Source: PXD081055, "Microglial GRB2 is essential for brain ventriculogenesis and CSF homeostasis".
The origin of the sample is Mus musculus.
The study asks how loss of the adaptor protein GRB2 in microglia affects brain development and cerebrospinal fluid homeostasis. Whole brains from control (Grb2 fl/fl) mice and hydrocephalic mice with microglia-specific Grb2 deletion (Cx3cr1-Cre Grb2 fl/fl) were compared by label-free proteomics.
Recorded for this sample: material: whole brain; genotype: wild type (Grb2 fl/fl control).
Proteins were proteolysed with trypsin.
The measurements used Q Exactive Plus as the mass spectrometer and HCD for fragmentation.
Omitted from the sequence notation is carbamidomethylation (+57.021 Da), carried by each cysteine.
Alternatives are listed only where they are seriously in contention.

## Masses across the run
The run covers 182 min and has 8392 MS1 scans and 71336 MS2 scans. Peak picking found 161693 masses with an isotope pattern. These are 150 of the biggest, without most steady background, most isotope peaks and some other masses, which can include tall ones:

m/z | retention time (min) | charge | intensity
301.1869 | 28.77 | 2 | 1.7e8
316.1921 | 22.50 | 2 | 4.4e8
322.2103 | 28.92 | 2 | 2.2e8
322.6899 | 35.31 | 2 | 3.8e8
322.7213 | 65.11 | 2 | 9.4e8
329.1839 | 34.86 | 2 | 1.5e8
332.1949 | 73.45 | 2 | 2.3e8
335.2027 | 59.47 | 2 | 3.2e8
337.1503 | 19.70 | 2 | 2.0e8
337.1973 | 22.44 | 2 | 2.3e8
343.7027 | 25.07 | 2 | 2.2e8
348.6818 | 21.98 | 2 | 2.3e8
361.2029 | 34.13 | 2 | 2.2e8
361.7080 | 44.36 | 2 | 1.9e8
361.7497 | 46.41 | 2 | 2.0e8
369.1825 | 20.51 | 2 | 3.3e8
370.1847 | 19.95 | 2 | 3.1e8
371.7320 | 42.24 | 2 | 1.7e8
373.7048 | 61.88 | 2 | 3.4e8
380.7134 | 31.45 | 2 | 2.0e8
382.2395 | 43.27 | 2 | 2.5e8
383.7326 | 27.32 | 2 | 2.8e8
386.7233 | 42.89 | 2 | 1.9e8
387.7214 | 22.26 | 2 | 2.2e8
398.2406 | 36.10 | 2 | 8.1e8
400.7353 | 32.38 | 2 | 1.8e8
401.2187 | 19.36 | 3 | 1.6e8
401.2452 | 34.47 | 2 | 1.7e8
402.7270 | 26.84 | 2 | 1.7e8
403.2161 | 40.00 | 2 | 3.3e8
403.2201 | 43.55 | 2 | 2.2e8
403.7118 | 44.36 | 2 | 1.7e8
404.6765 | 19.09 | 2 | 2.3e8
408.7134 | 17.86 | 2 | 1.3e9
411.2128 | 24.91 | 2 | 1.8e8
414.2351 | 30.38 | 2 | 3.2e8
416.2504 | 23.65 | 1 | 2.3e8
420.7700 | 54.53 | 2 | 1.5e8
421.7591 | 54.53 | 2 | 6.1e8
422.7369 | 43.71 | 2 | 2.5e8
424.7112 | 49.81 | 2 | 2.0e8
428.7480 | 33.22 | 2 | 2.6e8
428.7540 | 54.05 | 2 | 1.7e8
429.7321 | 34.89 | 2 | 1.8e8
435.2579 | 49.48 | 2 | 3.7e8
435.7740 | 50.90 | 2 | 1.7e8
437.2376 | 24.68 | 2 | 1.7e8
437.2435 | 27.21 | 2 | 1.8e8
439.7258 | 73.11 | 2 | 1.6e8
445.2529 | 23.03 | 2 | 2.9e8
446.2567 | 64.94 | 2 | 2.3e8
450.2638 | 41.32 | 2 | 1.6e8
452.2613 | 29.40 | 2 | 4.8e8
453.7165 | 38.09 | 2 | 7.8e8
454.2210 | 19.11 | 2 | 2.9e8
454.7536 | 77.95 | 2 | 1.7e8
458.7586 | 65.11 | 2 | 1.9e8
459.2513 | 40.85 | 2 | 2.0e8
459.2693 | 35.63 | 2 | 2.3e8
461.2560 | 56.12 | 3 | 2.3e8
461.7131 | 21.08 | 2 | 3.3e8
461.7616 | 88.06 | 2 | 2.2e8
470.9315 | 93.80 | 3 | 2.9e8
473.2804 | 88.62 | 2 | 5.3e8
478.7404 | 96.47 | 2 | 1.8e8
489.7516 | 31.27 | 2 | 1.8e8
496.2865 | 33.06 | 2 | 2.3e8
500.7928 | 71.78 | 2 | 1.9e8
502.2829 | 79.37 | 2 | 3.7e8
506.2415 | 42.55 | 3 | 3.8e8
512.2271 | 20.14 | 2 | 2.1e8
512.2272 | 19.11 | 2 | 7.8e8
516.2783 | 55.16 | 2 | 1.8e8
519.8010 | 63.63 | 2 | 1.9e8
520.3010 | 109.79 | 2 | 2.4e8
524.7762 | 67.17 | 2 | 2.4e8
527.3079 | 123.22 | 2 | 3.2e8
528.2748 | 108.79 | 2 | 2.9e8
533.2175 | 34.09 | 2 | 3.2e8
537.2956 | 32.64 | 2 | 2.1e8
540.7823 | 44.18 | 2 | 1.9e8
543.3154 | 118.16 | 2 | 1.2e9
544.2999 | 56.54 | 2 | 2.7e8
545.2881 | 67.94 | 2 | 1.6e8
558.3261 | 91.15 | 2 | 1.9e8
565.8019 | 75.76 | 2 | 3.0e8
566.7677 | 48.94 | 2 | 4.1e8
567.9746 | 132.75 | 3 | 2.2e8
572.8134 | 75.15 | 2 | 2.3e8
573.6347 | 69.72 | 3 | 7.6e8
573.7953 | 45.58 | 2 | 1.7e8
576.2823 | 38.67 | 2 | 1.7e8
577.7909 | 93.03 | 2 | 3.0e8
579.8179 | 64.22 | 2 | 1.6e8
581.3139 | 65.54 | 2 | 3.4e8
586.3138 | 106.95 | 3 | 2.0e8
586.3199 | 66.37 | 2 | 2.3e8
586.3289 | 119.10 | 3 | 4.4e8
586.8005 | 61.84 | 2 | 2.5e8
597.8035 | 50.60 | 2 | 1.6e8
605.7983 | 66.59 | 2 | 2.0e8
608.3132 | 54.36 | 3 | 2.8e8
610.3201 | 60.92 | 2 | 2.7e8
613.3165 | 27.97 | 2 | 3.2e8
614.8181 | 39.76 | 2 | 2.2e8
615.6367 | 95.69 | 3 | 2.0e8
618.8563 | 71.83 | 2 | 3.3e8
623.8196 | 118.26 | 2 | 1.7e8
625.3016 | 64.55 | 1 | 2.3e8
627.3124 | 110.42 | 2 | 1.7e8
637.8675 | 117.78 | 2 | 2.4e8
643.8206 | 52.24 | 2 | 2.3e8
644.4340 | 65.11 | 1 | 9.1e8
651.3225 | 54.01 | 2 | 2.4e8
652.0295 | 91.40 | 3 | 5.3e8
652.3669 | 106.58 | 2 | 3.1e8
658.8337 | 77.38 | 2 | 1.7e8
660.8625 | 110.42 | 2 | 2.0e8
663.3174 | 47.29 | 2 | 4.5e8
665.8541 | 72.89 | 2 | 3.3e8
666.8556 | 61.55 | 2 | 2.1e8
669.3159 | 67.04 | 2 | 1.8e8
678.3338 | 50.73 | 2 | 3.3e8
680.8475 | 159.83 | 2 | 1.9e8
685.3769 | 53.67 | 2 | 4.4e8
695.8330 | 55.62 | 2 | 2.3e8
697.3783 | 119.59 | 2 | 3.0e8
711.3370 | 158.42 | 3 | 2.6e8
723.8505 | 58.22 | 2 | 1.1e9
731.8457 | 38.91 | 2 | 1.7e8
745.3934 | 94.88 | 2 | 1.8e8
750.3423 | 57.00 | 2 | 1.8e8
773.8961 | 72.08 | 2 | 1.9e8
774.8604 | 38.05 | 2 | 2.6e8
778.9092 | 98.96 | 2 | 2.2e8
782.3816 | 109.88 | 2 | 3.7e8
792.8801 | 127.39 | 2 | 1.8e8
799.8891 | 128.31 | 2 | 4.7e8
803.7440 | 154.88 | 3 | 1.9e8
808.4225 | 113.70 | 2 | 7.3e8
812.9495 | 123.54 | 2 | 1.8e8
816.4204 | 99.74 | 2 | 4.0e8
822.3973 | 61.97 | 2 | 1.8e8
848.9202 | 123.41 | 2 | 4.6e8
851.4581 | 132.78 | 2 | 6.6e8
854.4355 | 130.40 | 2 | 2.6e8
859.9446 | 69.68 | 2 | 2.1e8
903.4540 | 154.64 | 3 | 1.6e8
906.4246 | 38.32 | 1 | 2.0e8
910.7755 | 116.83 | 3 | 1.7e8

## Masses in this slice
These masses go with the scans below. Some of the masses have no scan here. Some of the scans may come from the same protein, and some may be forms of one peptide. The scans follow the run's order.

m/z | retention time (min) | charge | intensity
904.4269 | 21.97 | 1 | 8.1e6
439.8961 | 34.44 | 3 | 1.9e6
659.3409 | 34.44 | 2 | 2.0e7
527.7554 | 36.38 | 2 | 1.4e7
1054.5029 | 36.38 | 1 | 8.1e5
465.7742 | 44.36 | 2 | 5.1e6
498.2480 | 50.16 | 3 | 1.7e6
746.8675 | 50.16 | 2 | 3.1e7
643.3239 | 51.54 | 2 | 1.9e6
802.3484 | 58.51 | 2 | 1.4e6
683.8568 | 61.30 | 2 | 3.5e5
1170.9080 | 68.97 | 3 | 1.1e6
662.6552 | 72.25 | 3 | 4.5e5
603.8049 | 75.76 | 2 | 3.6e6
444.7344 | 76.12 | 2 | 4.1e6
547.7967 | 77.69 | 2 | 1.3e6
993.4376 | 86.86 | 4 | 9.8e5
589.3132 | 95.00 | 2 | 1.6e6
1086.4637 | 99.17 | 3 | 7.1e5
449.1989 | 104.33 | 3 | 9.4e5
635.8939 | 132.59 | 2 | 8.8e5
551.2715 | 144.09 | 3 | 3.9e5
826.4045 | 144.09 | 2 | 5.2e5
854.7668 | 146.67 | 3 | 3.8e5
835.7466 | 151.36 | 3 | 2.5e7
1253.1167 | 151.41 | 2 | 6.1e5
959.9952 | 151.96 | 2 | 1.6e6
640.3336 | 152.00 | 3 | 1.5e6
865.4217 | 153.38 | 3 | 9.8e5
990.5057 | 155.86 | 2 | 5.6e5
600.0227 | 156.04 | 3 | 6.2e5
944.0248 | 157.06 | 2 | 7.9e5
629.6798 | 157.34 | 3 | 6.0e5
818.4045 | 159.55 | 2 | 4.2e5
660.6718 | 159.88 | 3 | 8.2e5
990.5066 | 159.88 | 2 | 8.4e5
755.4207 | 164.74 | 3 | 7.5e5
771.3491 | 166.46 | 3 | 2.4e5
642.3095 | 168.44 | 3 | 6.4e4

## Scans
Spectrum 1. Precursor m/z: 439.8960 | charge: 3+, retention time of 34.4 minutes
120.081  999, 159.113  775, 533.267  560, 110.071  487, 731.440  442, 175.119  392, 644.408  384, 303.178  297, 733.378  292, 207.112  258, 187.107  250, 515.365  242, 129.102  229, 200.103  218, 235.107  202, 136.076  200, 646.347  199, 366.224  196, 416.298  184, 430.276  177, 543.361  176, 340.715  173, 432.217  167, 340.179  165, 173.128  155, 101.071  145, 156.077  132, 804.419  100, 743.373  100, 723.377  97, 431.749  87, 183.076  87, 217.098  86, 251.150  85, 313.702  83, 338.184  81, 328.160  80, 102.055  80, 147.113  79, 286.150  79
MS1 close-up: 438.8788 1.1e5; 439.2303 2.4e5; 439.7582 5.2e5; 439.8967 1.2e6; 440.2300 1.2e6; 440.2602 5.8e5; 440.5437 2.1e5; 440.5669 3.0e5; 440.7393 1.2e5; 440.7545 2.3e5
Peak identities: 175.119 is y1 +R; 303.178 is y2 +Q; 432.217 is y3 +E; 533.267 is y4 +T; 646.347 is y5 +L; 733.378 is y6 +S; 804.419 is y7 +A; 187.107 is b2 +SV; 286.150 is y2-17; 159.113 is a2; 328.160 is internal-AQQ; 101.071 is imm Q; 102.055 is imm E
Peptide matches:
#1 SVAQQASLTEQR: 0.99
Looks chimeric with: FSEVLKR, charge 2, m/z 439.76; its peaks: 235.107 is b2; 416.298 is y3; 515.365 is y4; 644.408 is y5; 731.440 is y6

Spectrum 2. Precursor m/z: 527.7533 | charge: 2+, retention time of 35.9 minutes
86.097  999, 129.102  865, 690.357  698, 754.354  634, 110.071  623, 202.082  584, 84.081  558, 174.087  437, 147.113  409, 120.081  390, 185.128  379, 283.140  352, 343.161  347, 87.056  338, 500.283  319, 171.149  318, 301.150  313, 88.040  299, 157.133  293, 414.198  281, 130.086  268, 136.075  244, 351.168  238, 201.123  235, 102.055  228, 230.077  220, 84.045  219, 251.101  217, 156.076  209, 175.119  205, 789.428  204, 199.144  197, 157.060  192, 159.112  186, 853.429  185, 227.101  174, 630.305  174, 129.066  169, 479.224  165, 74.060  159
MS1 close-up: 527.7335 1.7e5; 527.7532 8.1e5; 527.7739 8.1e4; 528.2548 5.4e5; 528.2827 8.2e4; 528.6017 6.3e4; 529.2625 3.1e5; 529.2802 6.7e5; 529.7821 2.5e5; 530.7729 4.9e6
Peak identities: 147.113 is y1 +K; 351.168 is y3 +GM[Oxidation]; 479.224 is y4 +Q; 754.354 is y6 +FQ; 853.429 is y7 +V; 202.082 is b2 +NS; 301.150 is b3 +V; 129.102 is y1-18; 130.086 is y1-17; 690.357 is y6-64; 789.428 is y7-64; 283.140 is b3-18; 87.056 is a1; 174.087 is a2; 84.045 is imm Q-17; 84.081 is imm K-17; 120.081 is imm F
Peptide matches:
#1 NSVFQQGM[Oxidation]K: 0.99

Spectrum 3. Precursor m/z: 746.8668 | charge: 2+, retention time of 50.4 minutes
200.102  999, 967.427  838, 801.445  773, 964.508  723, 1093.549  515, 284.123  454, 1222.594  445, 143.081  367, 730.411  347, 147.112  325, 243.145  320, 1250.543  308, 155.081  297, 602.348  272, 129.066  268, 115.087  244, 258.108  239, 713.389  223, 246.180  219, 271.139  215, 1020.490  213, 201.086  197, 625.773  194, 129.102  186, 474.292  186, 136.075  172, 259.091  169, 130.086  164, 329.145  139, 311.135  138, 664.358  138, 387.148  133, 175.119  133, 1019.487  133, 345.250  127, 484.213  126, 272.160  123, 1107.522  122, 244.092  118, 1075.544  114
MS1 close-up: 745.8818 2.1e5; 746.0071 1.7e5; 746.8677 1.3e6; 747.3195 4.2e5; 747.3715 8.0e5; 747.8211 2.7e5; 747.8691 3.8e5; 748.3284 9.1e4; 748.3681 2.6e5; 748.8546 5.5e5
Peak identities: 147.112 is y1 +K; 246.180 is y2 +V; 345.250 is y3 +V; 474.292 is y4 +E; 602.348 is y5 +Q; 730.411 is y6 +Q; 801.445 is y7 +A; 964.508 is y8 +Y; 1093.549 is y9 +E; 1222.594 is y10 +E; 143.081 is b2 +AA; 200.102 is b3 +G; 271.139 is b4 +A; 129.102 is y1-18; 130.086 is y1-17; 1075.544 is y9-18; 115.087 is a2; 243.145 is a4; 129.066 is internal-AG; 201.086 is internal-AE; 258.108 is internal-QE; 259.091 is internal-EE; 329.145 is internal-AGAE; 387.148 is internal-GAEE; 136.075 is imm Y
Peptide matches:
#1 AAGAEEYAQQEVVK: 0.99

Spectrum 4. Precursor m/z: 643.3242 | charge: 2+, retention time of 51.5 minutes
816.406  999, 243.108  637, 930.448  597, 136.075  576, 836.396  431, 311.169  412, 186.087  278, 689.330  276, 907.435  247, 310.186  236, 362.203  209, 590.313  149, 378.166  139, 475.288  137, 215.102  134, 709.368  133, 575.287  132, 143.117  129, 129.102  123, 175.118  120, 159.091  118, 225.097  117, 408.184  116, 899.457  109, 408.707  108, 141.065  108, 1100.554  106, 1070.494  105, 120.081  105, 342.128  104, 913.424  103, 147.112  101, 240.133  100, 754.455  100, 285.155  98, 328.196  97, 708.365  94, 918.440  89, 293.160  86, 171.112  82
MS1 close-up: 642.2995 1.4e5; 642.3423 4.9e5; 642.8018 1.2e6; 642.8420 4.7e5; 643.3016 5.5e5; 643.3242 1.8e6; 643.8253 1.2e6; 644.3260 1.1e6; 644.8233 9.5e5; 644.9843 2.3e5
Peak identities: 147.112 is y1 +K; 362.203 is y3 +SQ; 475.288 is y4 +L; 590.313 is y5 +D; 816.406 is y7 +PE; 408.707 is y7^2+; 930.448 is y8 +N; 1100.554 is y10 +GI; 186.087 is b2 +AN; 243.108 is b3 +G; 129.102 is y1-18; 913.424 is y8-17; 225.097 is b3-18; 143.117 is internal-GI-28; 171.112 is internal-GI; 285.155 is internal-NGI; 342.128 is internal-PED
Peptide matches:
#1 ANGINPEDLSQK: 0.99
Looks chimeric with: VDYAFNTNANR, charge 2, m/z 642.80; its peaks: 175.118 is y1; 215.102 is b2; 378.166 is b3; 575.287 is y5; 689.330 is y6; 836.396 is y7; 907.435 is y8; 1070.494 is y9

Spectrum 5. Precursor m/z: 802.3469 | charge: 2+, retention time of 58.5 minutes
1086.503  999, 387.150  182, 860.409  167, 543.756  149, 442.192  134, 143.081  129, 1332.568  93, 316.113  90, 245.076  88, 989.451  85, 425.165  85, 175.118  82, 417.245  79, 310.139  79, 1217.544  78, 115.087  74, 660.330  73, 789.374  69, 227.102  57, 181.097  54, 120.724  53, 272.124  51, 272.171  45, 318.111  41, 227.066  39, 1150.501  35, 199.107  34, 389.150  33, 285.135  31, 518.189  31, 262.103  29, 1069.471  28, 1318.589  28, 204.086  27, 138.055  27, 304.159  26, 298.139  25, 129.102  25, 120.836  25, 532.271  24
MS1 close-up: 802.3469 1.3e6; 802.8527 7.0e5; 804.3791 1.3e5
Peak identities: 175.118 is y1 +R; 304.159 is y2 +E; 417.245 is y3 +L; 532.271 is y4 +D; 660.330 is y5 +Q; 789.374 is y6 +E; 860.409 is y7 +A; 989.451 is y8 +E; 1086.503 is y9 +P; 543.756 is y9^2+; 1217.544 is y10 +M; 1332.568 is y11 +D; 143.081 is b2 +AA; 272.124 is b3 +E; 387.150 is b4 +D; 518.189 is b5 +M; 1069.471 is y9-17; 115.087 is a2; 199.107 is internal-PE-28; 227.066 is internal-ED-18; 227.102 is internal-PE; 245.076 is internal-ED; 298.139 is internal-PEA; 316.113 is internal-AED
Peptide matches:
#1 AAEDMPEAEQDLER: 0.99

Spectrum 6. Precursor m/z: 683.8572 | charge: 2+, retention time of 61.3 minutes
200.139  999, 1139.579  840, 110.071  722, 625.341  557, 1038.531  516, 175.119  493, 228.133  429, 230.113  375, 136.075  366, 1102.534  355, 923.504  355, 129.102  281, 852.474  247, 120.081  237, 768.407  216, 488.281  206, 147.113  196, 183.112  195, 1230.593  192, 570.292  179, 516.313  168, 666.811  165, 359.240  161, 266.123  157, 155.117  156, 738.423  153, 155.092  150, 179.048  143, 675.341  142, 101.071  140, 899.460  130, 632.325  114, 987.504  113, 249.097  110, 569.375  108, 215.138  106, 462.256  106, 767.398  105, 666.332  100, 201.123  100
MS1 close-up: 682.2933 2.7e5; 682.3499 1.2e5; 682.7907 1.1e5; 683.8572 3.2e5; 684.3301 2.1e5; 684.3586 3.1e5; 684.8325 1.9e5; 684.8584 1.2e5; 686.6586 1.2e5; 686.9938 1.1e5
Peak identities: 175.119 is y1 +R; 359.240 is y3 +LA; 488.281 is y4 +E; 625.341 is y5 +H; 738.423 is y6 +I; 852.474 is y7 +N; 923.504 is y8 +A; 462.256 is y8^2+; 1038.531 is y9 +D; 1139.579 is y10 +T; 570.292 is y10^2+; 228.133 is b2 +NL; 200.139 is a2; 675.341 is precursor-17^2+; 215.138 is internal-LT; 110.071 is imm H
Peptide matches:
#1 NLTDANIHELAR: 0.99

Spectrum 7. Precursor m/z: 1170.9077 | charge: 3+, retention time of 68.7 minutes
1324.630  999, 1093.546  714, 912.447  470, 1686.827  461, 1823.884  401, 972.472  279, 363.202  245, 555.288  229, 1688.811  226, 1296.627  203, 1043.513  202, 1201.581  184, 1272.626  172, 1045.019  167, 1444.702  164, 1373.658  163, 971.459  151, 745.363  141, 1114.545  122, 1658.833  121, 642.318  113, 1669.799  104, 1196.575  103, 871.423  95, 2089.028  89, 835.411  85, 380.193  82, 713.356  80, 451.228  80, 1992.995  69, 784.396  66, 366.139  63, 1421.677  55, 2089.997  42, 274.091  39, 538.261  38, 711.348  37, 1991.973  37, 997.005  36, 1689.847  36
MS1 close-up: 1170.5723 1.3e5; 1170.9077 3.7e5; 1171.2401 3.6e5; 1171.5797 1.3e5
Peak identities: 1093.546 is y9; 1421.677 is y13; 711.348 is y13^2+; 1669.799 is b14; 835.411 is b14^2+; 2089.028 is b18; 1045.019 is b18^2+; 1823.884 is y17-17; 912.447 is y17-17^2+
Peptide matches:
#1 RPPGVLHCTTKFCDYGKAAGAEEYAQQEVVK selected as M+1: 0.40

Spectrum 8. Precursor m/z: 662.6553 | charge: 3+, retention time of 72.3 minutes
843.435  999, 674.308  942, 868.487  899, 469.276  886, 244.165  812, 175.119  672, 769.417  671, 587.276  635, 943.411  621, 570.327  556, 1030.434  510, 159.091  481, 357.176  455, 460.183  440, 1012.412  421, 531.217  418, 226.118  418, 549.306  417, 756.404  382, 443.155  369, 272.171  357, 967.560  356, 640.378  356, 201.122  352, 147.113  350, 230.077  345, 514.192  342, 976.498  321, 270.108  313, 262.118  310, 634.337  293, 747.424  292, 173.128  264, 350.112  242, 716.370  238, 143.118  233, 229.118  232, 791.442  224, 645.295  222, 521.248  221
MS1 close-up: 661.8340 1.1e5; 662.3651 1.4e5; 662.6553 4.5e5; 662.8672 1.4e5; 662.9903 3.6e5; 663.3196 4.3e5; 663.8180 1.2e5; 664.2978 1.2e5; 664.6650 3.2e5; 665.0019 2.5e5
Peak identities: 147.113 is y1 +K; 244.165 is y2 +P; 469.276 is y4 +PQ; 570.327 is y5 +T; 756.404 is y6 +W; 843.435 is y7 +S; 587.276 is b5; 674.308 is b6 +S; 943.411 is b9 +PGD; 1030.434 is b10 +S; 173.128 is internal-SL-28; 201.122 is internal-SL; 226.118 is internal-PQ; 229.118 is internal-EV; 270.108 is internal-PGD; 159.091 is imm W
Peptide matches:
#1 RSEVDSPGDSLSWTPQPK: 0.99

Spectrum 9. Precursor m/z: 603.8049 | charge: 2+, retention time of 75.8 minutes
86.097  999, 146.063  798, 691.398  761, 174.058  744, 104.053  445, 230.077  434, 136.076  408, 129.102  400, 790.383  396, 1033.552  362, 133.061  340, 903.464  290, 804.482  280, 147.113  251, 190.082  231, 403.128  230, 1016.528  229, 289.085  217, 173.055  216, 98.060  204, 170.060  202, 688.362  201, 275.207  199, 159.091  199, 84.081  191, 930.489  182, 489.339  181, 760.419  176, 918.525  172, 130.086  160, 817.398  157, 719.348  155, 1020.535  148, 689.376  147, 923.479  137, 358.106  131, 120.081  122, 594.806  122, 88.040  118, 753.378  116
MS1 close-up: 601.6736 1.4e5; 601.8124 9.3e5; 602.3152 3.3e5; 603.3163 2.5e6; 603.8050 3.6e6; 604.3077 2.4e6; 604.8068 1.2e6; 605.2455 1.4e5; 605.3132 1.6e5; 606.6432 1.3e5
Peak identities: 147.113 is y1 +K; 275.207 is y2 +K; 489.339 is y4 +TL; 691.398 is y6 +SD; 804.482 is y7 +L; 918.525 is y8 +N; 1033.552 is y9 +D; 174.058 is b1 +[Acetyl]-M; 289.085 is b2 +D; 403.128 is b3 +N; 129.102 is y1-18; 130.086 is y1-17; 1016.528 is y9-17; 146.063 is a1; 230.077 is internal-DN; 84.081 is imm K-17; 86.097 is imm L/I; 88.040 is imm D; 104.053 is imm M
Peptide matches:
#1 [Acetyl]-MDNLSDTLKK: 0.99

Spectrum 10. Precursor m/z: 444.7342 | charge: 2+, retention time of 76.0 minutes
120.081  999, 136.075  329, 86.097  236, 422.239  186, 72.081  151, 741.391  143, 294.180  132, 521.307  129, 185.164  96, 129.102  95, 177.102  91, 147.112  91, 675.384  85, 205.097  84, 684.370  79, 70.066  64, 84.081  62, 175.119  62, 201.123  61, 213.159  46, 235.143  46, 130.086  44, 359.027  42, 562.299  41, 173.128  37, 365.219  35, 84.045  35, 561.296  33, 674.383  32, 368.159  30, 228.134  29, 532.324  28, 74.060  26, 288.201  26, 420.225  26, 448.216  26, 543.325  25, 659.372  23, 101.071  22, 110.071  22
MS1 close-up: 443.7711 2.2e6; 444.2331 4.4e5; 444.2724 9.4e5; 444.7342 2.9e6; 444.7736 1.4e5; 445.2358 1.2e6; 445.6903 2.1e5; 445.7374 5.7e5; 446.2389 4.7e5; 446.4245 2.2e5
Peak identities: 147.112 is y1 +K; 294.180 is y2 +F; 365.219 is y3 +A; 422.239 is y4 +G; 521.307 is y5 +V; 684.370 is y6 +Y; 741.391 is y7 +G; 205.097 is b2 +FG; 368.159 is b3 +Y; 129.102 is y1-18; 130.086 is y1-17; 177.102 is a2; 228.134 is internal-VGA; 72.081 is imm V; 84.081 is imm K-17; 120.081 is imm F; 136.075 is imm Y
Peptide matches:
#1 FGYVGAFK: 0.99

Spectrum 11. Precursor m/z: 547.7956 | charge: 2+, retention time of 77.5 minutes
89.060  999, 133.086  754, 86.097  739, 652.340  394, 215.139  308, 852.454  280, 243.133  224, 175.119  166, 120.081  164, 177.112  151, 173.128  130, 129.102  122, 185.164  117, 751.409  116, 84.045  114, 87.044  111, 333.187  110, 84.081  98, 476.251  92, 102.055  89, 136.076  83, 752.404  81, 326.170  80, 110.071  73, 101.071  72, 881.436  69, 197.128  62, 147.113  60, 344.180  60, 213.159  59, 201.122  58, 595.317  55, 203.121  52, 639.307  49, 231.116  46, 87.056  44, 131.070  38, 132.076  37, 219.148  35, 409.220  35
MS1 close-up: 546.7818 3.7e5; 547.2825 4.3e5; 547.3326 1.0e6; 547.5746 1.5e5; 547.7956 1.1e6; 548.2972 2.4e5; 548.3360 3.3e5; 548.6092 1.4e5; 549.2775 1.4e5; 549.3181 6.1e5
Peak identities: 175.119 is y1 +R; 409.220 is y3 +FS; 595.317 is y5 +SV; 652.340 is y6 +G; 751.409 is y7 +V; 852.454 is y8 +T; 243.133 is b2 +LE; 344.180 is b3 +T; 326.170 is b3-18; 215.139 is a2; 173.128 is internal-TV-28; 201.122 is internal-TV; 84.045 is imm E-18; 86.097 is imm L/I; 102.055 is imm E; 120.081 is imm F
Peptide matches:
#1 LETVGSVFSR: 0.99

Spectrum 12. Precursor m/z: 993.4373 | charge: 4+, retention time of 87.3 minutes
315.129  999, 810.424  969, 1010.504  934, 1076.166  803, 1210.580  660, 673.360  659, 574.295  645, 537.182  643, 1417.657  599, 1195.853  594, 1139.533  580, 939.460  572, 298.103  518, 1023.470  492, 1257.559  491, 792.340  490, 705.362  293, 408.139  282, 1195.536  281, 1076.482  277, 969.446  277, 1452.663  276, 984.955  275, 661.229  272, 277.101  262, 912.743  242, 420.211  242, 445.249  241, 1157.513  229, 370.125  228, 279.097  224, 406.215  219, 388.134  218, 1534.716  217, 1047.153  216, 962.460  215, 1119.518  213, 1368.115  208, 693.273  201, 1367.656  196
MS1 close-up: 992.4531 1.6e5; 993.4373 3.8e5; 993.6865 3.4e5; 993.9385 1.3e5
Peak identities: 445.249 is y4; 574.295 is y5 +E; 673.360 is y6 +V; 810.424 is y7 +H; 939.460 is y8 +E; 1010.504 is y9 +A; 1139.533 is y10 +E; 1210.580 is y11 +A; 1452.663 is y25^2+; 1195.536 is y31^3+; 1257.559 is y33^3+ +DA; 315.129 is b3 +AQD; 298.103 is b3-17
Peptide matches:
#1 AQDADDESAYAVQYRPEAEEYTEQAEAEHVEAAQR selected as M+1: 0.45
#2 AQDADDESAYAVQ[Deamidated]YRPEAEEYTEQAEAEHVEAAQR: 0.25
#3 AQDADDESAYAVQYRPEAEEYTEQ[Deamidated]AEAEHVEAAQR: 0.15

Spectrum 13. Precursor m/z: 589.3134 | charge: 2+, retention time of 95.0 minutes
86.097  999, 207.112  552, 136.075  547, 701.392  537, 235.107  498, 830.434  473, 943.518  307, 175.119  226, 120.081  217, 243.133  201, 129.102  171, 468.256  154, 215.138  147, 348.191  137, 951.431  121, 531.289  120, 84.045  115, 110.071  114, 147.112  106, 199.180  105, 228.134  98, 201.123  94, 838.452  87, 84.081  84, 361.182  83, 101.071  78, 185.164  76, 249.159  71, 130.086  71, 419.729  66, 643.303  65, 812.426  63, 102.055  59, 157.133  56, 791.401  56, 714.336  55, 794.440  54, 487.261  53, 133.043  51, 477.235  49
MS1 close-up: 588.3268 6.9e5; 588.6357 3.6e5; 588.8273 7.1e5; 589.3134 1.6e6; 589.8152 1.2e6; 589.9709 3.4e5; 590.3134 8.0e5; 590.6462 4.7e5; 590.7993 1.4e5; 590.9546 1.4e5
Peak identities: 175.119 is y1 +R; 361.182 is y3 +GE; 531.289 is y5 +GL; 701.392 is y7 +LG; 830.434 is y8 +E; 943.518 is y9 +L; 235.107 is b2 +AY; 348.191 is b3 +L; 477.235 is b4 +E; 812.426 is y8-18; 207.112 is a2; 215.138 is internal-LE-28; 228.134 is internal-LGG; 243.133 is internal-LE; 84.045 is imm E-18; 86.097 is imm L/I; 102.055 is imm E; 136.075 is imm Y
Peptide matches:
#1 AYLELGGLGER: 0.70
#2 AYIELGGLGER: 0.25
The sequence fits with Ile and with Leu.

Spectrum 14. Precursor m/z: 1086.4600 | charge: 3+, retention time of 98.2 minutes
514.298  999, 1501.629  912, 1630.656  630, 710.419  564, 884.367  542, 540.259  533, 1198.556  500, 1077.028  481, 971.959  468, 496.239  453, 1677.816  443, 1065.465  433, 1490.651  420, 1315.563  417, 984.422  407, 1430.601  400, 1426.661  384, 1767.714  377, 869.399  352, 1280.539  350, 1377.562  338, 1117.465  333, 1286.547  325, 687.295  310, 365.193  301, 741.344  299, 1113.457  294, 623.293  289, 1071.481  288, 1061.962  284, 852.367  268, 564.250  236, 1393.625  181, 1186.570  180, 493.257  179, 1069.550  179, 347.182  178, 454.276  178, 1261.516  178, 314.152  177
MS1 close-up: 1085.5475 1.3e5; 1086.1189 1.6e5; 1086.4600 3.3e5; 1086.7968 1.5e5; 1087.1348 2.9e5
Peak identities: 496.239 is y4; 741.344 is y7 +SGT; 869.399 is y8 +Q; 984.422 is y9 +D; 1113.457 is y10 +E; 1315.563 is y12 +TT; 1430.601 is y13 +D; 1501.629 is y14 +A; 1630.656 is y15 +E; 1767.714 is y16 +H; 884.367 is y16^2+; 1061.962 is y19^2+ +NQI; 540.259 is b5; 687.295 is b6 +M[Oxidation]; 1377.562 is b11; 1490.651 is b12 +I; 852.367 is y8-17; 314.152 is b3-18; 623.293 is b6-64; 1117.465 is b9-18; 1426.661 is b12-64
Peptide matches:
#1 MTVAHM[Oxidation]WFDNQIHEADTTEDQSGTSFDK: 0.99

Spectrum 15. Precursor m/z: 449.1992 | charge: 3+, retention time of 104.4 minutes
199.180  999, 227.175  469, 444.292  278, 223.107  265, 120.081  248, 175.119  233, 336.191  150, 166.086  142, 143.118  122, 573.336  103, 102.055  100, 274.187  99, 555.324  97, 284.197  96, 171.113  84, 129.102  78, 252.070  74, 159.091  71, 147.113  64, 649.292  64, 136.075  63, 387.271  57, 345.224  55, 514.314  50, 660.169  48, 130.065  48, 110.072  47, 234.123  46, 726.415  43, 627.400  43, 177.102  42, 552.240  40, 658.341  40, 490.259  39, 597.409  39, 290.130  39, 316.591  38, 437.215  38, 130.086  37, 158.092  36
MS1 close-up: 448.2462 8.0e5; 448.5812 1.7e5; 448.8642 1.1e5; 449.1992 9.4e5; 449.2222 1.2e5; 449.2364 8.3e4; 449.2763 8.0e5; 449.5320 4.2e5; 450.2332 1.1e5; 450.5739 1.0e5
Peak identities: -
Peptide matches: unassigned

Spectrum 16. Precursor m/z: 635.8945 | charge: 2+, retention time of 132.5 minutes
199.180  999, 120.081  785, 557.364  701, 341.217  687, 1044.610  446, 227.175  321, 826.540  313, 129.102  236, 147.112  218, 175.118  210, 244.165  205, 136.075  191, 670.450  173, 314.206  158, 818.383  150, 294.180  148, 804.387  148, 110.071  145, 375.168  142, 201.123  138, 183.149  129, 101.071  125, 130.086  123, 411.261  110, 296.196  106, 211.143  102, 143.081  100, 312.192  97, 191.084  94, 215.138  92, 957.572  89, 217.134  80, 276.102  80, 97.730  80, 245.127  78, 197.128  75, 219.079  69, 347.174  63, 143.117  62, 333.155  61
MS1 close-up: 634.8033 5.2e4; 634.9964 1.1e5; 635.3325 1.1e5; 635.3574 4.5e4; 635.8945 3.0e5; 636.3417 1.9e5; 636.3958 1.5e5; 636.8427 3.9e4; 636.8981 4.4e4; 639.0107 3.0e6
Peak identities: 147.112 is y1 +K; 557.364 is y5; 670.450 is y6 +I; 826.540 is y8 +GV; 957.572 is y9 +M; 1044.610 is y10 +S; 227.175 is b2 +LI; 314.206 is b3 +S; 129.102 is y1-18; 130.086 is y1-17; 296.196 is b3-18; 199.180 is a2; 183.149 is internal-IP-28; 191.084 is internal-SM-28; 197.128 is internal-TL-18; 201.123 is internal-IS; 211.143 is internal-IP; 215.138 is internal-TL; 219.079 is internal-SM; 276.102 is internal-SMG; 294.180 is internal-IPT-18; 312.192 is internal-IPT; 375.168 is internal-SMGV; 411.261 is internal-VIPT
Peptide matches:
#1 LISMGVIPTLVK: 0.99

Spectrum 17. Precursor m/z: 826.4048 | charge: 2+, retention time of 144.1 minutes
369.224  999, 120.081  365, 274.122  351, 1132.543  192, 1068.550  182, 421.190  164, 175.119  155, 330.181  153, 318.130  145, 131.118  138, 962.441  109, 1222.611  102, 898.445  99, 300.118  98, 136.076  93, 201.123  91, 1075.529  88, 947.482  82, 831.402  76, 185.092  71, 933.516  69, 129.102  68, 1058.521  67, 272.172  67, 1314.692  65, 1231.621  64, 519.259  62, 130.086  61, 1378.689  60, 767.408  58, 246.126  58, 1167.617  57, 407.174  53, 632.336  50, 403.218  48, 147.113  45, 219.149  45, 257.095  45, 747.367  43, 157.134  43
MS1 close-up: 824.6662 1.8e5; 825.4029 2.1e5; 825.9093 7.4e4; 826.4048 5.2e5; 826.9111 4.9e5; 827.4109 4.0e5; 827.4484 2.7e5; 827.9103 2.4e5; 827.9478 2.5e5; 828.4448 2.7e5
Peak identities: 175.119 is y1 +R; 272.172 is y2 +P; 369.224 is y3 +P; 831.402 is y7; 962.441 is y8 +M; 1075.529 is y9 +L; 1132.543 is y10 +G; 1231.621 is y11 +V; 1378.689 is y12 +F; 274.122 is b2 +LC; 421.190 is b3 +F; 767.408 is y7-64; 898.445 is y8-64; 1068.550 is y10-64; 1167.617 is y11-64; 1314.692 is y12-64; 246.126 is a2; 407.174 is internal-CFV; 120.081 is imm F
Peptide matches:
#1 LCFVGLMSM[Oxidation]IDPPR: 0.95
Looks chimeric with: TTDIFQTVDLWEGK, charge 2, m/z 826.91; its peaks: 147.113 is y1; 318.130 is b3; 519.259 is y4; 632.336 is y5; 747.367 is y6; 947.482 is y8; 1222.611 is y10

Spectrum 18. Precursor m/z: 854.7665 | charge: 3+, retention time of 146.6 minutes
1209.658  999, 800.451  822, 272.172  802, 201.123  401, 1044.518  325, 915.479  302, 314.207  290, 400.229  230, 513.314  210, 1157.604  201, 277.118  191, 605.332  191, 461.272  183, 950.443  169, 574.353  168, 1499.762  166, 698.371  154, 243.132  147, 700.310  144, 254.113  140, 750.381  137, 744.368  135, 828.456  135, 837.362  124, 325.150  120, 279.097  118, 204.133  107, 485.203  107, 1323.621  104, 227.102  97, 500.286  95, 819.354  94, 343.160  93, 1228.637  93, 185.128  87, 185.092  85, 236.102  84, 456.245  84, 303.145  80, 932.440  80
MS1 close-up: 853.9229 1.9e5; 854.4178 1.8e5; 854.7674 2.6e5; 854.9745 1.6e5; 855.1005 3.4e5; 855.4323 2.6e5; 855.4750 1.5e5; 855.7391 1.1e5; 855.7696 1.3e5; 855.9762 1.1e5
Peak identities: 204.133 is y2 +GK; 461.272 is y5 +GSL; 574.353 is y6 +L; 800.451 is y8 +PE; 915.479 is y9 +D; 1044.518 is y10 +E; 1157.604 is y11 +L; 1228.637 is y12 +A; 1499.762 is y15 +PSS; 750.381 is y15^2+; 279.097 is b2 +YD; 837.362 is b8; 950.443 is b9 +I; 819.354 is b8-18; 932.440 is b9-18; 343.160 is internal-PSSA; 456.245 is internal-PSSAL
Peptide matches:
#1 YDLESASAILPSSALEDPELGSLGK: 0.99
Looks chimeric with: TVLWPNGLSLDIPAGR, charge 2, m/z 854.97; its peaks: 201.123 is b2; 314.207 is b3; 400.229 is y4; 500.286 is b4; 513.314 is y5; 828.456 is y8; 1209.658 is y12

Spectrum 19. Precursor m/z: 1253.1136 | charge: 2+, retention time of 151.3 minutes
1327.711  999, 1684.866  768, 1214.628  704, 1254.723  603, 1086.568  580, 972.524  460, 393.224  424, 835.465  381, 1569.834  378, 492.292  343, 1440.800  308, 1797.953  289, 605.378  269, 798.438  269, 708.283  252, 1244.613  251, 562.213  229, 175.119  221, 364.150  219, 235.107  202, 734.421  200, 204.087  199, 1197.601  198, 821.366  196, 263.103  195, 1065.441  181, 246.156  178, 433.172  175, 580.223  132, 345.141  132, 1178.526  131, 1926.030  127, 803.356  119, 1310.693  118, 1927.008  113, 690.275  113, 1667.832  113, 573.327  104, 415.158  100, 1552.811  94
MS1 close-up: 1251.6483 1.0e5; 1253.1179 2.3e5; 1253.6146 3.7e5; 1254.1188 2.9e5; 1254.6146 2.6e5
Peak identities: 175.119 is y1 +R; 246.156 is y2 +A; 393.224 is y3 +F; 492.292 is y4 +V; 605.378 is y5 +I; 734.421 is y6 +E; 835.465 is y7 +T; 972.524 is y8 +H; 1086.568 is y9 +N; 1214.628 is y10 +Q; 1327.711 is y11 +L; 1440.800 is y12 +I; 1569.834 is y13 +E; 1684.866 is y14 +D; 1797.953 is y15 +I; 263.103 is b2 +DF; 364.150 is b3 +T; 580.223 is b5 +SE; 708.283 is b6 +Q; 821.366 is b7 +I; 1065.441 is b9 +DE; 1178.526 is b10 +I; 1197.601 is y10-17; 1310.693 is y11-17; 1552.811 is y13-17; 1667.832 is y14-17; 433.172 is b4-18; 562.213 is b5-18; 690.275 is b6-18; 803.356 is b7-18; 235.107 is a2; 1244.613 is precursor-17^2+; 345.141 is internal-SEQ
Peptide matches:
#1 DFTSEQIDEILQNHTEIVFAR: 0.99

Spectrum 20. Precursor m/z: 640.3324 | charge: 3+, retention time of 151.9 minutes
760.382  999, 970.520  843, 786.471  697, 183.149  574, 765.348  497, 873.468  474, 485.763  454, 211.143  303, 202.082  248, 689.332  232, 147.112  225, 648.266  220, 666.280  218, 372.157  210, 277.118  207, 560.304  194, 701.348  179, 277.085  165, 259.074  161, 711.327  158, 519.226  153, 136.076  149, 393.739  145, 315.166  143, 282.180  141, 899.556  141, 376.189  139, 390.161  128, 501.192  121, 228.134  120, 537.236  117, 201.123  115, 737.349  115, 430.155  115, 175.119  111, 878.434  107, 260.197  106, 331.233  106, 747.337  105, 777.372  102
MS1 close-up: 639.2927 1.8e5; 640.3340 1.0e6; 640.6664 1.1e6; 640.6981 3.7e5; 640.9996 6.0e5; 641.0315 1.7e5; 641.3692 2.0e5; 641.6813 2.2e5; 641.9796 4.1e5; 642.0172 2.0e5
Peak identities: 147.112 is y1 +K; 260.197 is y2 +I; 331.233 is y3 +A; 560.304 is y5 +ND; 760.382 is y7 +AE; 873.468 is y8 +L; 970.520 is y9 +P; 485.763 is y9^2+; 277.085 is b2 +EM[Oxidation]; 537.236 is b4 +IF; 666.280 is b5 +E; 765.348 is b6 +V; 878.434 is b7 +L; 259.074 is b2-18; 372.157 is b3-18; 519.226 is b4-18; 648.266 is b5-18; 701.348 is b6-64; 747.337 is b6-18; 737.349 is a6; 183.149 is internal-PL-28; 211.143 is internal-PL; 277.118 is internal-FE; 282.180 is internal-LAP; 376.189 is internal-FEV; 430.155 is internal-AEND
Peptide matches:
#1 EM[Oxidation]IFEVLAPLAENDAIK: 0.99

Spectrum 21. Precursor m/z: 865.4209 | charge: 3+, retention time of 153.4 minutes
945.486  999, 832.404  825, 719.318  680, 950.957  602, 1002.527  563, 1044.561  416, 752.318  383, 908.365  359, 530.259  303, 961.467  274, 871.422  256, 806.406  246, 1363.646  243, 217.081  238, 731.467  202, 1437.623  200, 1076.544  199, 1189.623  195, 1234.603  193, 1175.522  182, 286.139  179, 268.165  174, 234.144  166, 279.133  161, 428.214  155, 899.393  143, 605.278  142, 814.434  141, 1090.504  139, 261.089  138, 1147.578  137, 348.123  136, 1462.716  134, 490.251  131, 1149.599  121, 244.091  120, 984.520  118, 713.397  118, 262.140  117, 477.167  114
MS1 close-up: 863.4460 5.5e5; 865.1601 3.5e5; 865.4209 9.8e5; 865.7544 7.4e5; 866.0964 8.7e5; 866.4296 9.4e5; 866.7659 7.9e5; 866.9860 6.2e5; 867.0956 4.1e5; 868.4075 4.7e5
Peak identities: 262.140 is y2 +DK; 490.251 is y4 +DL; 605.278 is y5 +D; 719.318 is y6 +N; 832.404 is y7 +I; 945.486 is y8 +I; 1044.561 is y9 +V; 217.081 is b2 +TD; 348.123 is b3 +M; 477.167 is b4 +E; 908.365 is b8; 1175.522 is b11 +PGL; 1437.623 is b13 +FD; 261.089 is internal-ME; 268.165 is internal-PGL; 530.259 is internal-PGLFD
Peptide matches:
#1 TDMESSKEPGLFDLVIINDDLDK: 0.99

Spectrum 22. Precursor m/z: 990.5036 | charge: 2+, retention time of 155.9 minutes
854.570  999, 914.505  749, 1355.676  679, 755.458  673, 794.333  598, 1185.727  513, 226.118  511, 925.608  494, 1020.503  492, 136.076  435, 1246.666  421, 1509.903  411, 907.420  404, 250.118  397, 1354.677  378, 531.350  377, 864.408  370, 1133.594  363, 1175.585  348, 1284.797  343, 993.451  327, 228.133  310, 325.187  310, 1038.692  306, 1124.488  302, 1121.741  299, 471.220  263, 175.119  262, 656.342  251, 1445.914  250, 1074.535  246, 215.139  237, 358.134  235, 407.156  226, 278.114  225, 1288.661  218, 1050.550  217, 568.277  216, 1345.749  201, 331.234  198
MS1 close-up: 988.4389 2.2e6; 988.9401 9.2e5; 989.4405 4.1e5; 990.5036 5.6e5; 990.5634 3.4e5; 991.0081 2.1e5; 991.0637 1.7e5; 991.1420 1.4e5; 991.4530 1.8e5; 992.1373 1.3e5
Peak identities: 794.333 is y7; 907.420 is y8 +L; 1020.503 is y9 +L; 1133.594 is y10 +L; 1246.666 is y11 +L; 1345.749 is y12 +V
Peptide matches:
#1 TASDLM[Oxidation]VLLLLGDESMQK: 0.90

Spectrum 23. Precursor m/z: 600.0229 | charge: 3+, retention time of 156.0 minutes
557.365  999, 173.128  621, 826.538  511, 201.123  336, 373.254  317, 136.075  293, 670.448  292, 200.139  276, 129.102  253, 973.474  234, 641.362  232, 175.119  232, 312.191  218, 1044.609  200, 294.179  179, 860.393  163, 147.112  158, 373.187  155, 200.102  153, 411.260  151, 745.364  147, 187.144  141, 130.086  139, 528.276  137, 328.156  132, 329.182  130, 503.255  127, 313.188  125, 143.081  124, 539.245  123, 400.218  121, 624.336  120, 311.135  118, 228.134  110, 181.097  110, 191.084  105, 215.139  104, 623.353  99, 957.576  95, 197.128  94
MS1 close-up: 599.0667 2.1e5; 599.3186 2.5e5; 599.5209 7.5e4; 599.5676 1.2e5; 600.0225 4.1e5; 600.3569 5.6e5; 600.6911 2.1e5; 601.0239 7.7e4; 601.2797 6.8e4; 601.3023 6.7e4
Against scan 16, the neutral mass is about 527.27 Da heavier. The peaks in common include that scan's y1, y5, y6, y8, y9 and y10.
Peak identities: 147.112 is y1 +K; 557.365 is y5; 670.448 is y6 +I; 826.538 is y8 +GV; 957.576 is y9 +M; 1044.609 is y10 +S; 201.123 is b2 +SL; 329.182 is b3 +Q; 400.218 is b4 +A; 528.276 is b5 +Q; 641.362 is b6 +L; 129.102 is y1-18; 130.086 is y1-17; 623.353 is b6-18; 624.336 is b6-17; 173.128 is a2; 187.144 is internal-TL-28; 197.128 is internal-TL-18; 200.102 is internal-QA; 215.139 is internal-TL; 294.179 is internal-IPT-18; 312.191 is internal-IPT; 313.188 is internal-LQA; 411.260 is internal-VIPT
Peptide matches:
#1 SLQAQLISMGVIPTLVK: 0.99

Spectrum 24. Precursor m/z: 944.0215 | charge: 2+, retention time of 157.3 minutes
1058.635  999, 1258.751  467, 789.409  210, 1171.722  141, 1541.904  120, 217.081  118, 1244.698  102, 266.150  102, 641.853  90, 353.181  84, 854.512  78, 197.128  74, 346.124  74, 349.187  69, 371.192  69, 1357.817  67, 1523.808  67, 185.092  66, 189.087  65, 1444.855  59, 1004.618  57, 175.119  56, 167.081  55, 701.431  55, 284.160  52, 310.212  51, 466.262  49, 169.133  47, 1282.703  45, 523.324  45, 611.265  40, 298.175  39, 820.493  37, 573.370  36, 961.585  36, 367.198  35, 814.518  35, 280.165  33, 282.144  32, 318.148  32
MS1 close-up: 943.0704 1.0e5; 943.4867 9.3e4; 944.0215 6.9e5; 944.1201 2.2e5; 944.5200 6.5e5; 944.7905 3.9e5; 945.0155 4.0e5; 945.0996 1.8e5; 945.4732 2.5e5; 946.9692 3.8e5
Peak identities: 175.119 is y1 +R; 573.370 is y5; 701.431 is y6 +Q; 814.518 is y7 +L; 961.585 is y8 +F; 1058.635 is y9 +P; 1171.722 is y10 +L; 1258.751 is y11 +S; 1357.817 is y12 +V; 1444.855 is y13 +S; 1541.904 is y14 +P; 217.081 is b2 +SE; 346.124 is b3 +E; 611.265 is b6-18; 189.087 is a2; 167.081 is internal-PS-18; 185.092 is internal-PS; 266.150 is internal-PSV-18; 280.165 is internal-SLP-18; 284.160 is internal-PSV; 298.175 is internal-SLP; 371.192 is internal-PSVS
Peptide matches:
#1 SEEPSVSLPFLQTALLR: 0.90

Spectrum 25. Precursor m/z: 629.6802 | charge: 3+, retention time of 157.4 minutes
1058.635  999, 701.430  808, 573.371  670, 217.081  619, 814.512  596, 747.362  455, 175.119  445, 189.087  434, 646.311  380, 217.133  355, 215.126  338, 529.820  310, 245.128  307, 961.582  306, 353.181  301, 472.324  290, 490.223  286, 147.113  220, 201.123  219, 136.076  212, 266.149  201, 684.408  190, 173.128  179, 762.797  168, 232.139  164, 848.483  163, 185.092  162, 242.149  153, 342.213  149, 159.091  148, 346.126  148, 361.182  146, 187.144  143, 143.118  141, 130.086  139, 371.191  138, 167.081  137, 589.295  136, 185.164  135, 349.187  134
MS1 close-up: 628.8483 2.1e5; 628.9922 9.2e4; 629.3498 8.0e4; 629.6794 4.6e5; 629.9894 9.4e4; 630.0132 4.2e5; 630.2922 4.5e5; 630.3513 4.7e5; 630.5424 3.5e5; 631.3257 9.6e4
Same neutral mass as scan 24, in a different charge state and at about the same time. Recurring here: scan 24's b2, b3, y1, y5, y6, y7, y8 and y9.
Peak identities: 175.119 is y1 +R; 472.324 is y4 +ALL; 573.371 is y5 +T; 701.430 is y6 +Q; 814.512 is y7 +L; 961.582 is y8 +F; 1058.635 is y9 +P; 529.820 is y9^2+; 217.081 is b2 +SE; 346.126 is b3 +E; 684.408 is y6-17; 342.213 is y6-18^2+; 189.087 is a2; 167.081 is internal-PS-18; 173.128 is internal-SL-28; 185.092 is internal-PS; 201.123 is internal-SL; 217.133 is internal-PF-28; 242.149 is internal-LQ; 245.128 is internal-PF; 371.191 is internal-PSVS
Peptide matches:
#1 SEEPSVSLPFLQTALLR: 0.99

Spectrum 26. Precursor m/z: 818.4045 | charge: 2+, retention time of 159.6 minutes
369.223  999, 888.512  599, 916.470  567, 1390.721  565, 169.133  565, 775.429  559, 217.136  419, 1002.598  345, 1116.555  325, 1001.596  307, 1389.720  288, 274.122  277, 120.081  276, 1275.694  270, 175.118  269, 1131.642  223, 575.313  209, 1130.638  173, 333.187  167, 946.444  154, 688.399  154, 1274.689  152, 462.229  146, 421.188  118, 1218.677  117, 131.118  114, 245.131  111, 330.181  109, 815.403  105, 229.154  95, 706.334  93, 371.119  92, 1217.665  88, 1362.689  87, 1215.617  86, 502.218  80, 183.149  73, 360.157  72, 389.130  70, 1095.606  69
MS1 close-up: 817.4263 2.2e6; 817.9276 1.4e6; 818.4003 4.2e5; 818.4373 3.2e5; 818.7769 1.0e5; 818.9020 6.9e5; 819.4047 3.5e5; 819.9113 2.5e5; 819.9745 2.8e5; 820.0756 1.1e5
Compared with scan 17, this peptide measures about 16.00 Da lighter. The peaks in common include that scan's b2, b3, y1 and y3. Shifted by that mass: that scan's y7 to 815.403, y8 to 946.444, y10 to 1116.555, y11 to 1215.617, y12 to 1362.689.
Peak identities: 175.118 is y1 +R; 369.223 is y3 +PP; 815.403 is y7; 946.444 is y8 +M; 1116.555 is y10 +GL; 1215.617 is y11 +V; 1362.689 is y12 +F; 274.122 is b2 +LC; 421.188 is b3 +F; 360.157 is internal-MID; 120.081 is imm F
Peptide matches:
#1 LCFVGLMSMIDPPR: 0.99

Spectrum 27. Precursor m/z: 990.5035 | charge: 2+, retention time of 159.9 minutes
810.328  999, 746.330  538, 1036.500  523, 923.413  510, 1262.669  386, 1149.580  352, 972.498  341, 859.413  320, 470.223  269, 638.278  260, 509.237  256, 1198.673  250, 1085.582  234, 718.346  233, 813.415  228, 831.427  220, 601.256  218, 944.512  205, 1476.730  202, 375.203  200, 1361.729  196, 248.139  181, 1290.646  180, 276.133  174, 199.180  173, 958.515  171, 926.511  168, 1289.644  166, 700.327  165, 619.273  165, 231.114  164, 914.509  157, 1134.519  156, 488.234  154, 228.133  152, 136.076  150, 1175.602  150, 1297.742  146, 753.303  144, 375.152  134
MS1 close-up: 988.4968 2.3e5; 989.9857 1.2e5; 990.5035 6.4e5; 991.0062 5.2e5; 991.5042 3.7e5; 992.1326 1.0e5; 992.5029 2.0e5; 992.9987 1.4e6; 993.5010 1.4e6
Peak identities: 509.237 is y4; 638.278 is y5 +E; 753.303 is y6 +D; 810.328 is y7 +G; 923.413 is y8 +L; 1036.500 is y9 +L; 1149.580 is y10 +L; 1262.669 is y11 +L; 1361.729 is y12 +V; 375.152 is b4; 488.234 is b5 +L; 619.273 is b6 +M; 718.346 is b7 +V; 831.427 is b8 +L; 944.512 is b9 +L; 746.330 is y7-64; 859.413 is y8-64; 972.498 is y9-64; 1085.582 is y10-64; 1198.673 is y11-64; 1297.742 is y12-64; 470.223 is b5-18; 601.256 is b6-18; 700.327 is b7-18; 813.415 is b8-18; 926.511 is b9-18; 231.114 is internal-MV
Peptide matches:
#1 TASDLMVLLLLGDESM[Oxidation]QK: 0.99

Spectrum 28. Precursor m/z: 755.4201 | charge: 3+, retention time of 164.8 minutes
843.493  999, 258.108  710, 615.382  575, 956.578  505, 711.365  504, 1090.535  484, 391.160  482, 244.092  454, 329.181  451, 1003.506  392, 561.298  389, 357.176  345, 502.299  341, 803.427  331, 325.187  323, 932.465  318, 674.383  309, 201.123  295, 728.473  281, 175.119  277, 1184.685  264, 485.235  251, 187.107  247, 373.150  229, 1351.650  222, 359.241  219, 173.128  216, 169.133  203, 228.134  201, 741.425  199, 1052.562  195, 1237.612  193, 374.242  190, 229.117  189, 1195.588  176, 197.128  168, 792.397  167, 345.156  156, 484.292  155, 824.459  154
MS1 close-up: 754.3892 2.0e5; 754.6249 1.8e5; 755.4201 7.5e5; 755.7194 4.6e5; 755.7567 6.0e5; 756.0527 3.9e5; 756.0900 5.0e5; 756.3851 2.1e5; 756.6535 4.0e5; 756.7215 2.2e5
Peak identities: 374.242 is y3 +QVK; 502.299 is y4 +Q; 615.382 is y5 +L; 728.473 is y6 +I; 843.493 is y7 +D; 956.578 is y8 +L; 1184.685 is y10 +DL; 258.108 is b3 +AAD; 357.176 is b4 +V; 485.235 is b5 +Q; 1195.588 is b12; 792.397 is b8-17; 329.181 is a4; 325.187 is internal-VQP
Peptide matches:
#1 AADVQPVQTGLDLLDILQQVK: 0.99

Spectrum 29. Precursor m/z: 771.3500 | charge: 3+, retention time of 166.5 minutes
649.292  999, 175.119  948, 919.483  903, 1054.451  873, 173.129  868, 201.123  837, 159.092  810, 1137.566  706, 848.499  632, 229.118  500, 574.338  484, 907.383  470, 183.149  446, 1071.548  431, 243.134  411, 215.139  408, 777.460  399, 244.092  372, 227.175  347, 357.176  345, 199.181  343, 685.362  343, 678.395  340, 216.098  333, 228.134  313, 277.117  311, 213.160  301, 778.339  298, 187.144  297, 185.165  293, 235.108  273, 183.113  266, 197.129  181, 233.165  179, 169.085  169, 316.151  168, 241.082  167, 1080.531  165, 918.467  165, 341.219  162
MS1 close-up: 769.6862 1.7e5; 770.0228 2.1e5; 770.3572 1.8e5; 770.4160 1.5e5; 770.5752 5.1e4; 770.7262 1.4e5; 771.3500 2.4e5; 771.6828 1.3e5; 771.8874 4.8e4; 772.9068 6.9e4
Peak identities: 175.119 is y1 +R; 649.292 is y5; 778.339 is y6 +E; 907.383 is y7 +E; 1054.451 is y8 +F; 316.151 is internal-LDS; 341.219 is internal-LIN; 357.176 is internal-INE
Peptide matches:
#1 EDDLDSLINEIFEEPDFDR selected as M+1: 0.90

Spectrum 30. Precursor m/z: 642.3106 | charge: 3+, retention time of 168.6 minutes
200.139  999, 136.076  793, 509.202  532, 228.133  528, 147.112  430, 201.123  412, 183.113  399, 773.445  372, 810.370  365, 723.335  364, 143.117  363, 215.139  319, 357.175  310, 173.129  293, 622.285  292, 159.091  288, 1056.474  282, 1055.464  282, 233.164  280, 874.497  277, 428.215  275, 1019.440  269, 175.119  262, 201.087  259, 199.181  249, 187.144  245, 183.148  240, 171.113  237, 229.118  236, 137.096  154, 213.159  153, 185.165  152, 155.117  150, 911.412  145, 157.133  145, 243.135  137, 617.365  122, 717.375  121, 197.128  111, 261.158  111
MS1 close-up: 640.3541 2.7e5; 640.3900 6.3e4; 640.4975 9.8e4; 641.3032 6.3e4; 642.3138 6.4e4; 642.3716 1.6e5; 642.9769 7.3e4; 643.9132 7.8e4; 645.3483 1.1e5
Peak identities: 147.112 is y1 +K; 509.202 is y4 +CSD; 622.285 is y5 +I; 723.335 is y6 +T; 810.370 is y7 +S; 911.412 is y8 +T; 1055.464 is y10 +GS; 228.133 is b2 +NL; 357.175 is b3 +E; 428.215 is b4 +A; 200.139 is a2; 1056.474 is y10 iso1
Peptide matches:
#1 NLEAVETLGSTSTICSDK: 0.99

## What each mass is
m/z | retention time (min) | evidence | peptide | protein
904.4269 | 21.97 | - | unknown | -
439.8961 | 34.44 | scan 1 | SVAQQASLTEQR | Rap1gds1
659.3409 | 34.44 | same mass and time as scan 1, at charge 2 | SVAQQASLTEQR | Rap1gds1
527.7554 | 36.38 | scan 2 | NSVFQQGM[Oxidation]K | Atp1a3 (or a close relative)
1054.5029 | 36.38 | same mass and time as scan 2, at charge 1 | NSVFQQGM[Oxidation]K | Atp1a3 (or a close relative)
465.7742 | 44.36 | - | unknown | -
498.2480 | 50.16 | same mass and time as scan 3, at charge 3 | AAGAEEYAQQEVVK | Cnp
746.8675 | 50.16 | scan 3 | AAGAEEYAQQEVVK | Cnp
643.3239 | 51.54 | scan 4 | ANGINPEDLSQK | Apba1 (or a close relative)
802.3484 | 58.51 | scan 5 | AAEDMPEAEQDLER | Apba1
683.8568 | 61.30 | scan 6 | NLTDANIHELAR | Vps4a
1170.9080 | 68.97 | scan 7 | RPPGVLHCTTKFCDYGKAAGAEEYAQQEVVK selected as M+1 (only a guess) | Cnp, if the peptide is right
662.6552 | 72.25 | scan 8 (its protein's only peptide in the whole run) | RSEVDSPGDSLSWTPQPK | Kiaa1671 (rests on one peptide)
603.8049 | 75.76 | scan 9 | [Acetyl]-MDNLSDTLKK | Rap1gds1
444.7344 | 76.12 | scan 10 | FGYVGAFK | Tf
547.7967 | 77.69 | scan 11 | LETVGSVFSR | Mrps23
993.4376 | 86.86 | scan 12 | AQDADDESAYAVQYRPEAEEYTEQAEAEHVEAAQR selected as M+1 (modification uncertain) | Apba1
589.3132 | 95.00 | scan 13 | AYLELGGLGER (I or L uncertain) | Atp1a3 (or a close relative)
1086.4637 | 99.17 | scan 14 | MTVAHM[Oxidation]WFDNQIHEADTTEDQSGTSFDK | Atp1a3
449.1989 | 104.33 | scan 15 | unknown | -
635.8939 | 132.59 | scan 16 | LISMGVIPTLVK | Rap1gds1
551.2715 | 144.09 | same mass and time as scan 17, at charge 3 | LCFVGLMSM[Oxidation]IDPPR | Atp1a3 (or a close relative)
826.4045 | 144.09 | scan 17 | LCFVGLMSM[Oxidation]IDPPR | Atp1a3 (or a close relative)
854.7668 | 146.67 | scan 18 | YDLESASAILPSSALEDPELGSLGK | Rab11fip5
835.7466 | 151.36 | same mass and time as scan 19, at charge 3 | DFTSEQIDEILQNHTEIVFAR | Atp1a3
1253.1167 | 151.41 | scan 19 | DFTSEQIDEILQNHTEIVFAR | Atp1a3
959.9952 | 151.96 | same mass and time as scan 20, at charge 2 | EM[Oxidation]IFEVLAPLAENDAIK | Rap1gds1
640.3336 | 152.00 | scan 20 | EM[Oxidation]IFEVLAPLAENDAIK | Rap1gds1
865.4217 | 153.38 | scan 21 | TDMESSKEPGLFDLVIINDDLDK | Guk1
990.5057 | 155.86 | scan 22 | TASDLM[Oxidation]VLLLLGDESMQK | Rap1gds1
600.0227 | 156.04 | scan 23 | SLQAQLISMGVIPTLVK | Rap1gds1
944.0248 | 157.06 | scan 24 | SEEPSVSLPFLQTALLR | Cep170
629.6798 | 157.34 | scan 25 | SEEPSVSLPFLQTALLR | Cep170
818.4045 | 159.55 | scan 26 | LCFVGLMSMIDPPR | Atp1a3 (or a close relative)
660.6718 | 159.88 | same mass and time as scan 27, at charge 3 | TASDLMVLLLLGDESM[Oxidation]QK | Rap1gds1
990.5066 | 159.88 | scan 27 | TASDLMVLLLLGDESM[Oxidation]QK | Rap1gds1
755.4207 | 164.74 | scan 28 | AADVQPVQTGLDLLDILQQVK | Cnp
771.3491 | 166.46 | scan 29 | EDDLDSLINEIFEEPDFDR selected as M+1 | Cfap418
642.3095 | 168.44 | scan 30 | NLEAVETLGSTSTICSDK | Atp1a3 (or a close relative)

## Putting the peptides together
- Scans 1, 9, 16, 20, 22, 23 and 27: 6 peptides of Rap1 GTPase-GDP dissociation stimulator 1 (Rap1gds1, E9Q912). These scans cover residues 1-10, 171-187, 242-258, 291-308 and 591-602 of its 607 residues.
- Scans 2, 13, 14, 17, 19, 26 and 30: 6 peptides of Sodium/potassium-transporting ATPase subunit alpha-3 (Atp1a3, Q6PIC6). These scans cover residues 350-367, 376-403, 531-541, 573-586, 662-682 and 932-940 of its 1013 residues. 4 of the peptides could also come from a close relative.
- Scans 3 and 28: 2 peptides of 2',3'-cyclic-nucleotide 3'-phosphodiesterase (Cnp, P16330). These scans cover residues 261-274 and 335-355 of its 420 residues. Scan 7 may belong here too.
- Scans 4, 5 and 12: 3 peptides of Amyloid-beta A4 precursor protein-binding family A member 1 (Apba1, B2RUJ5). These scans cover residues 113-147, 293-306 and 623-634 of its 842 residues. 1 of the peptides could also come from a close relative.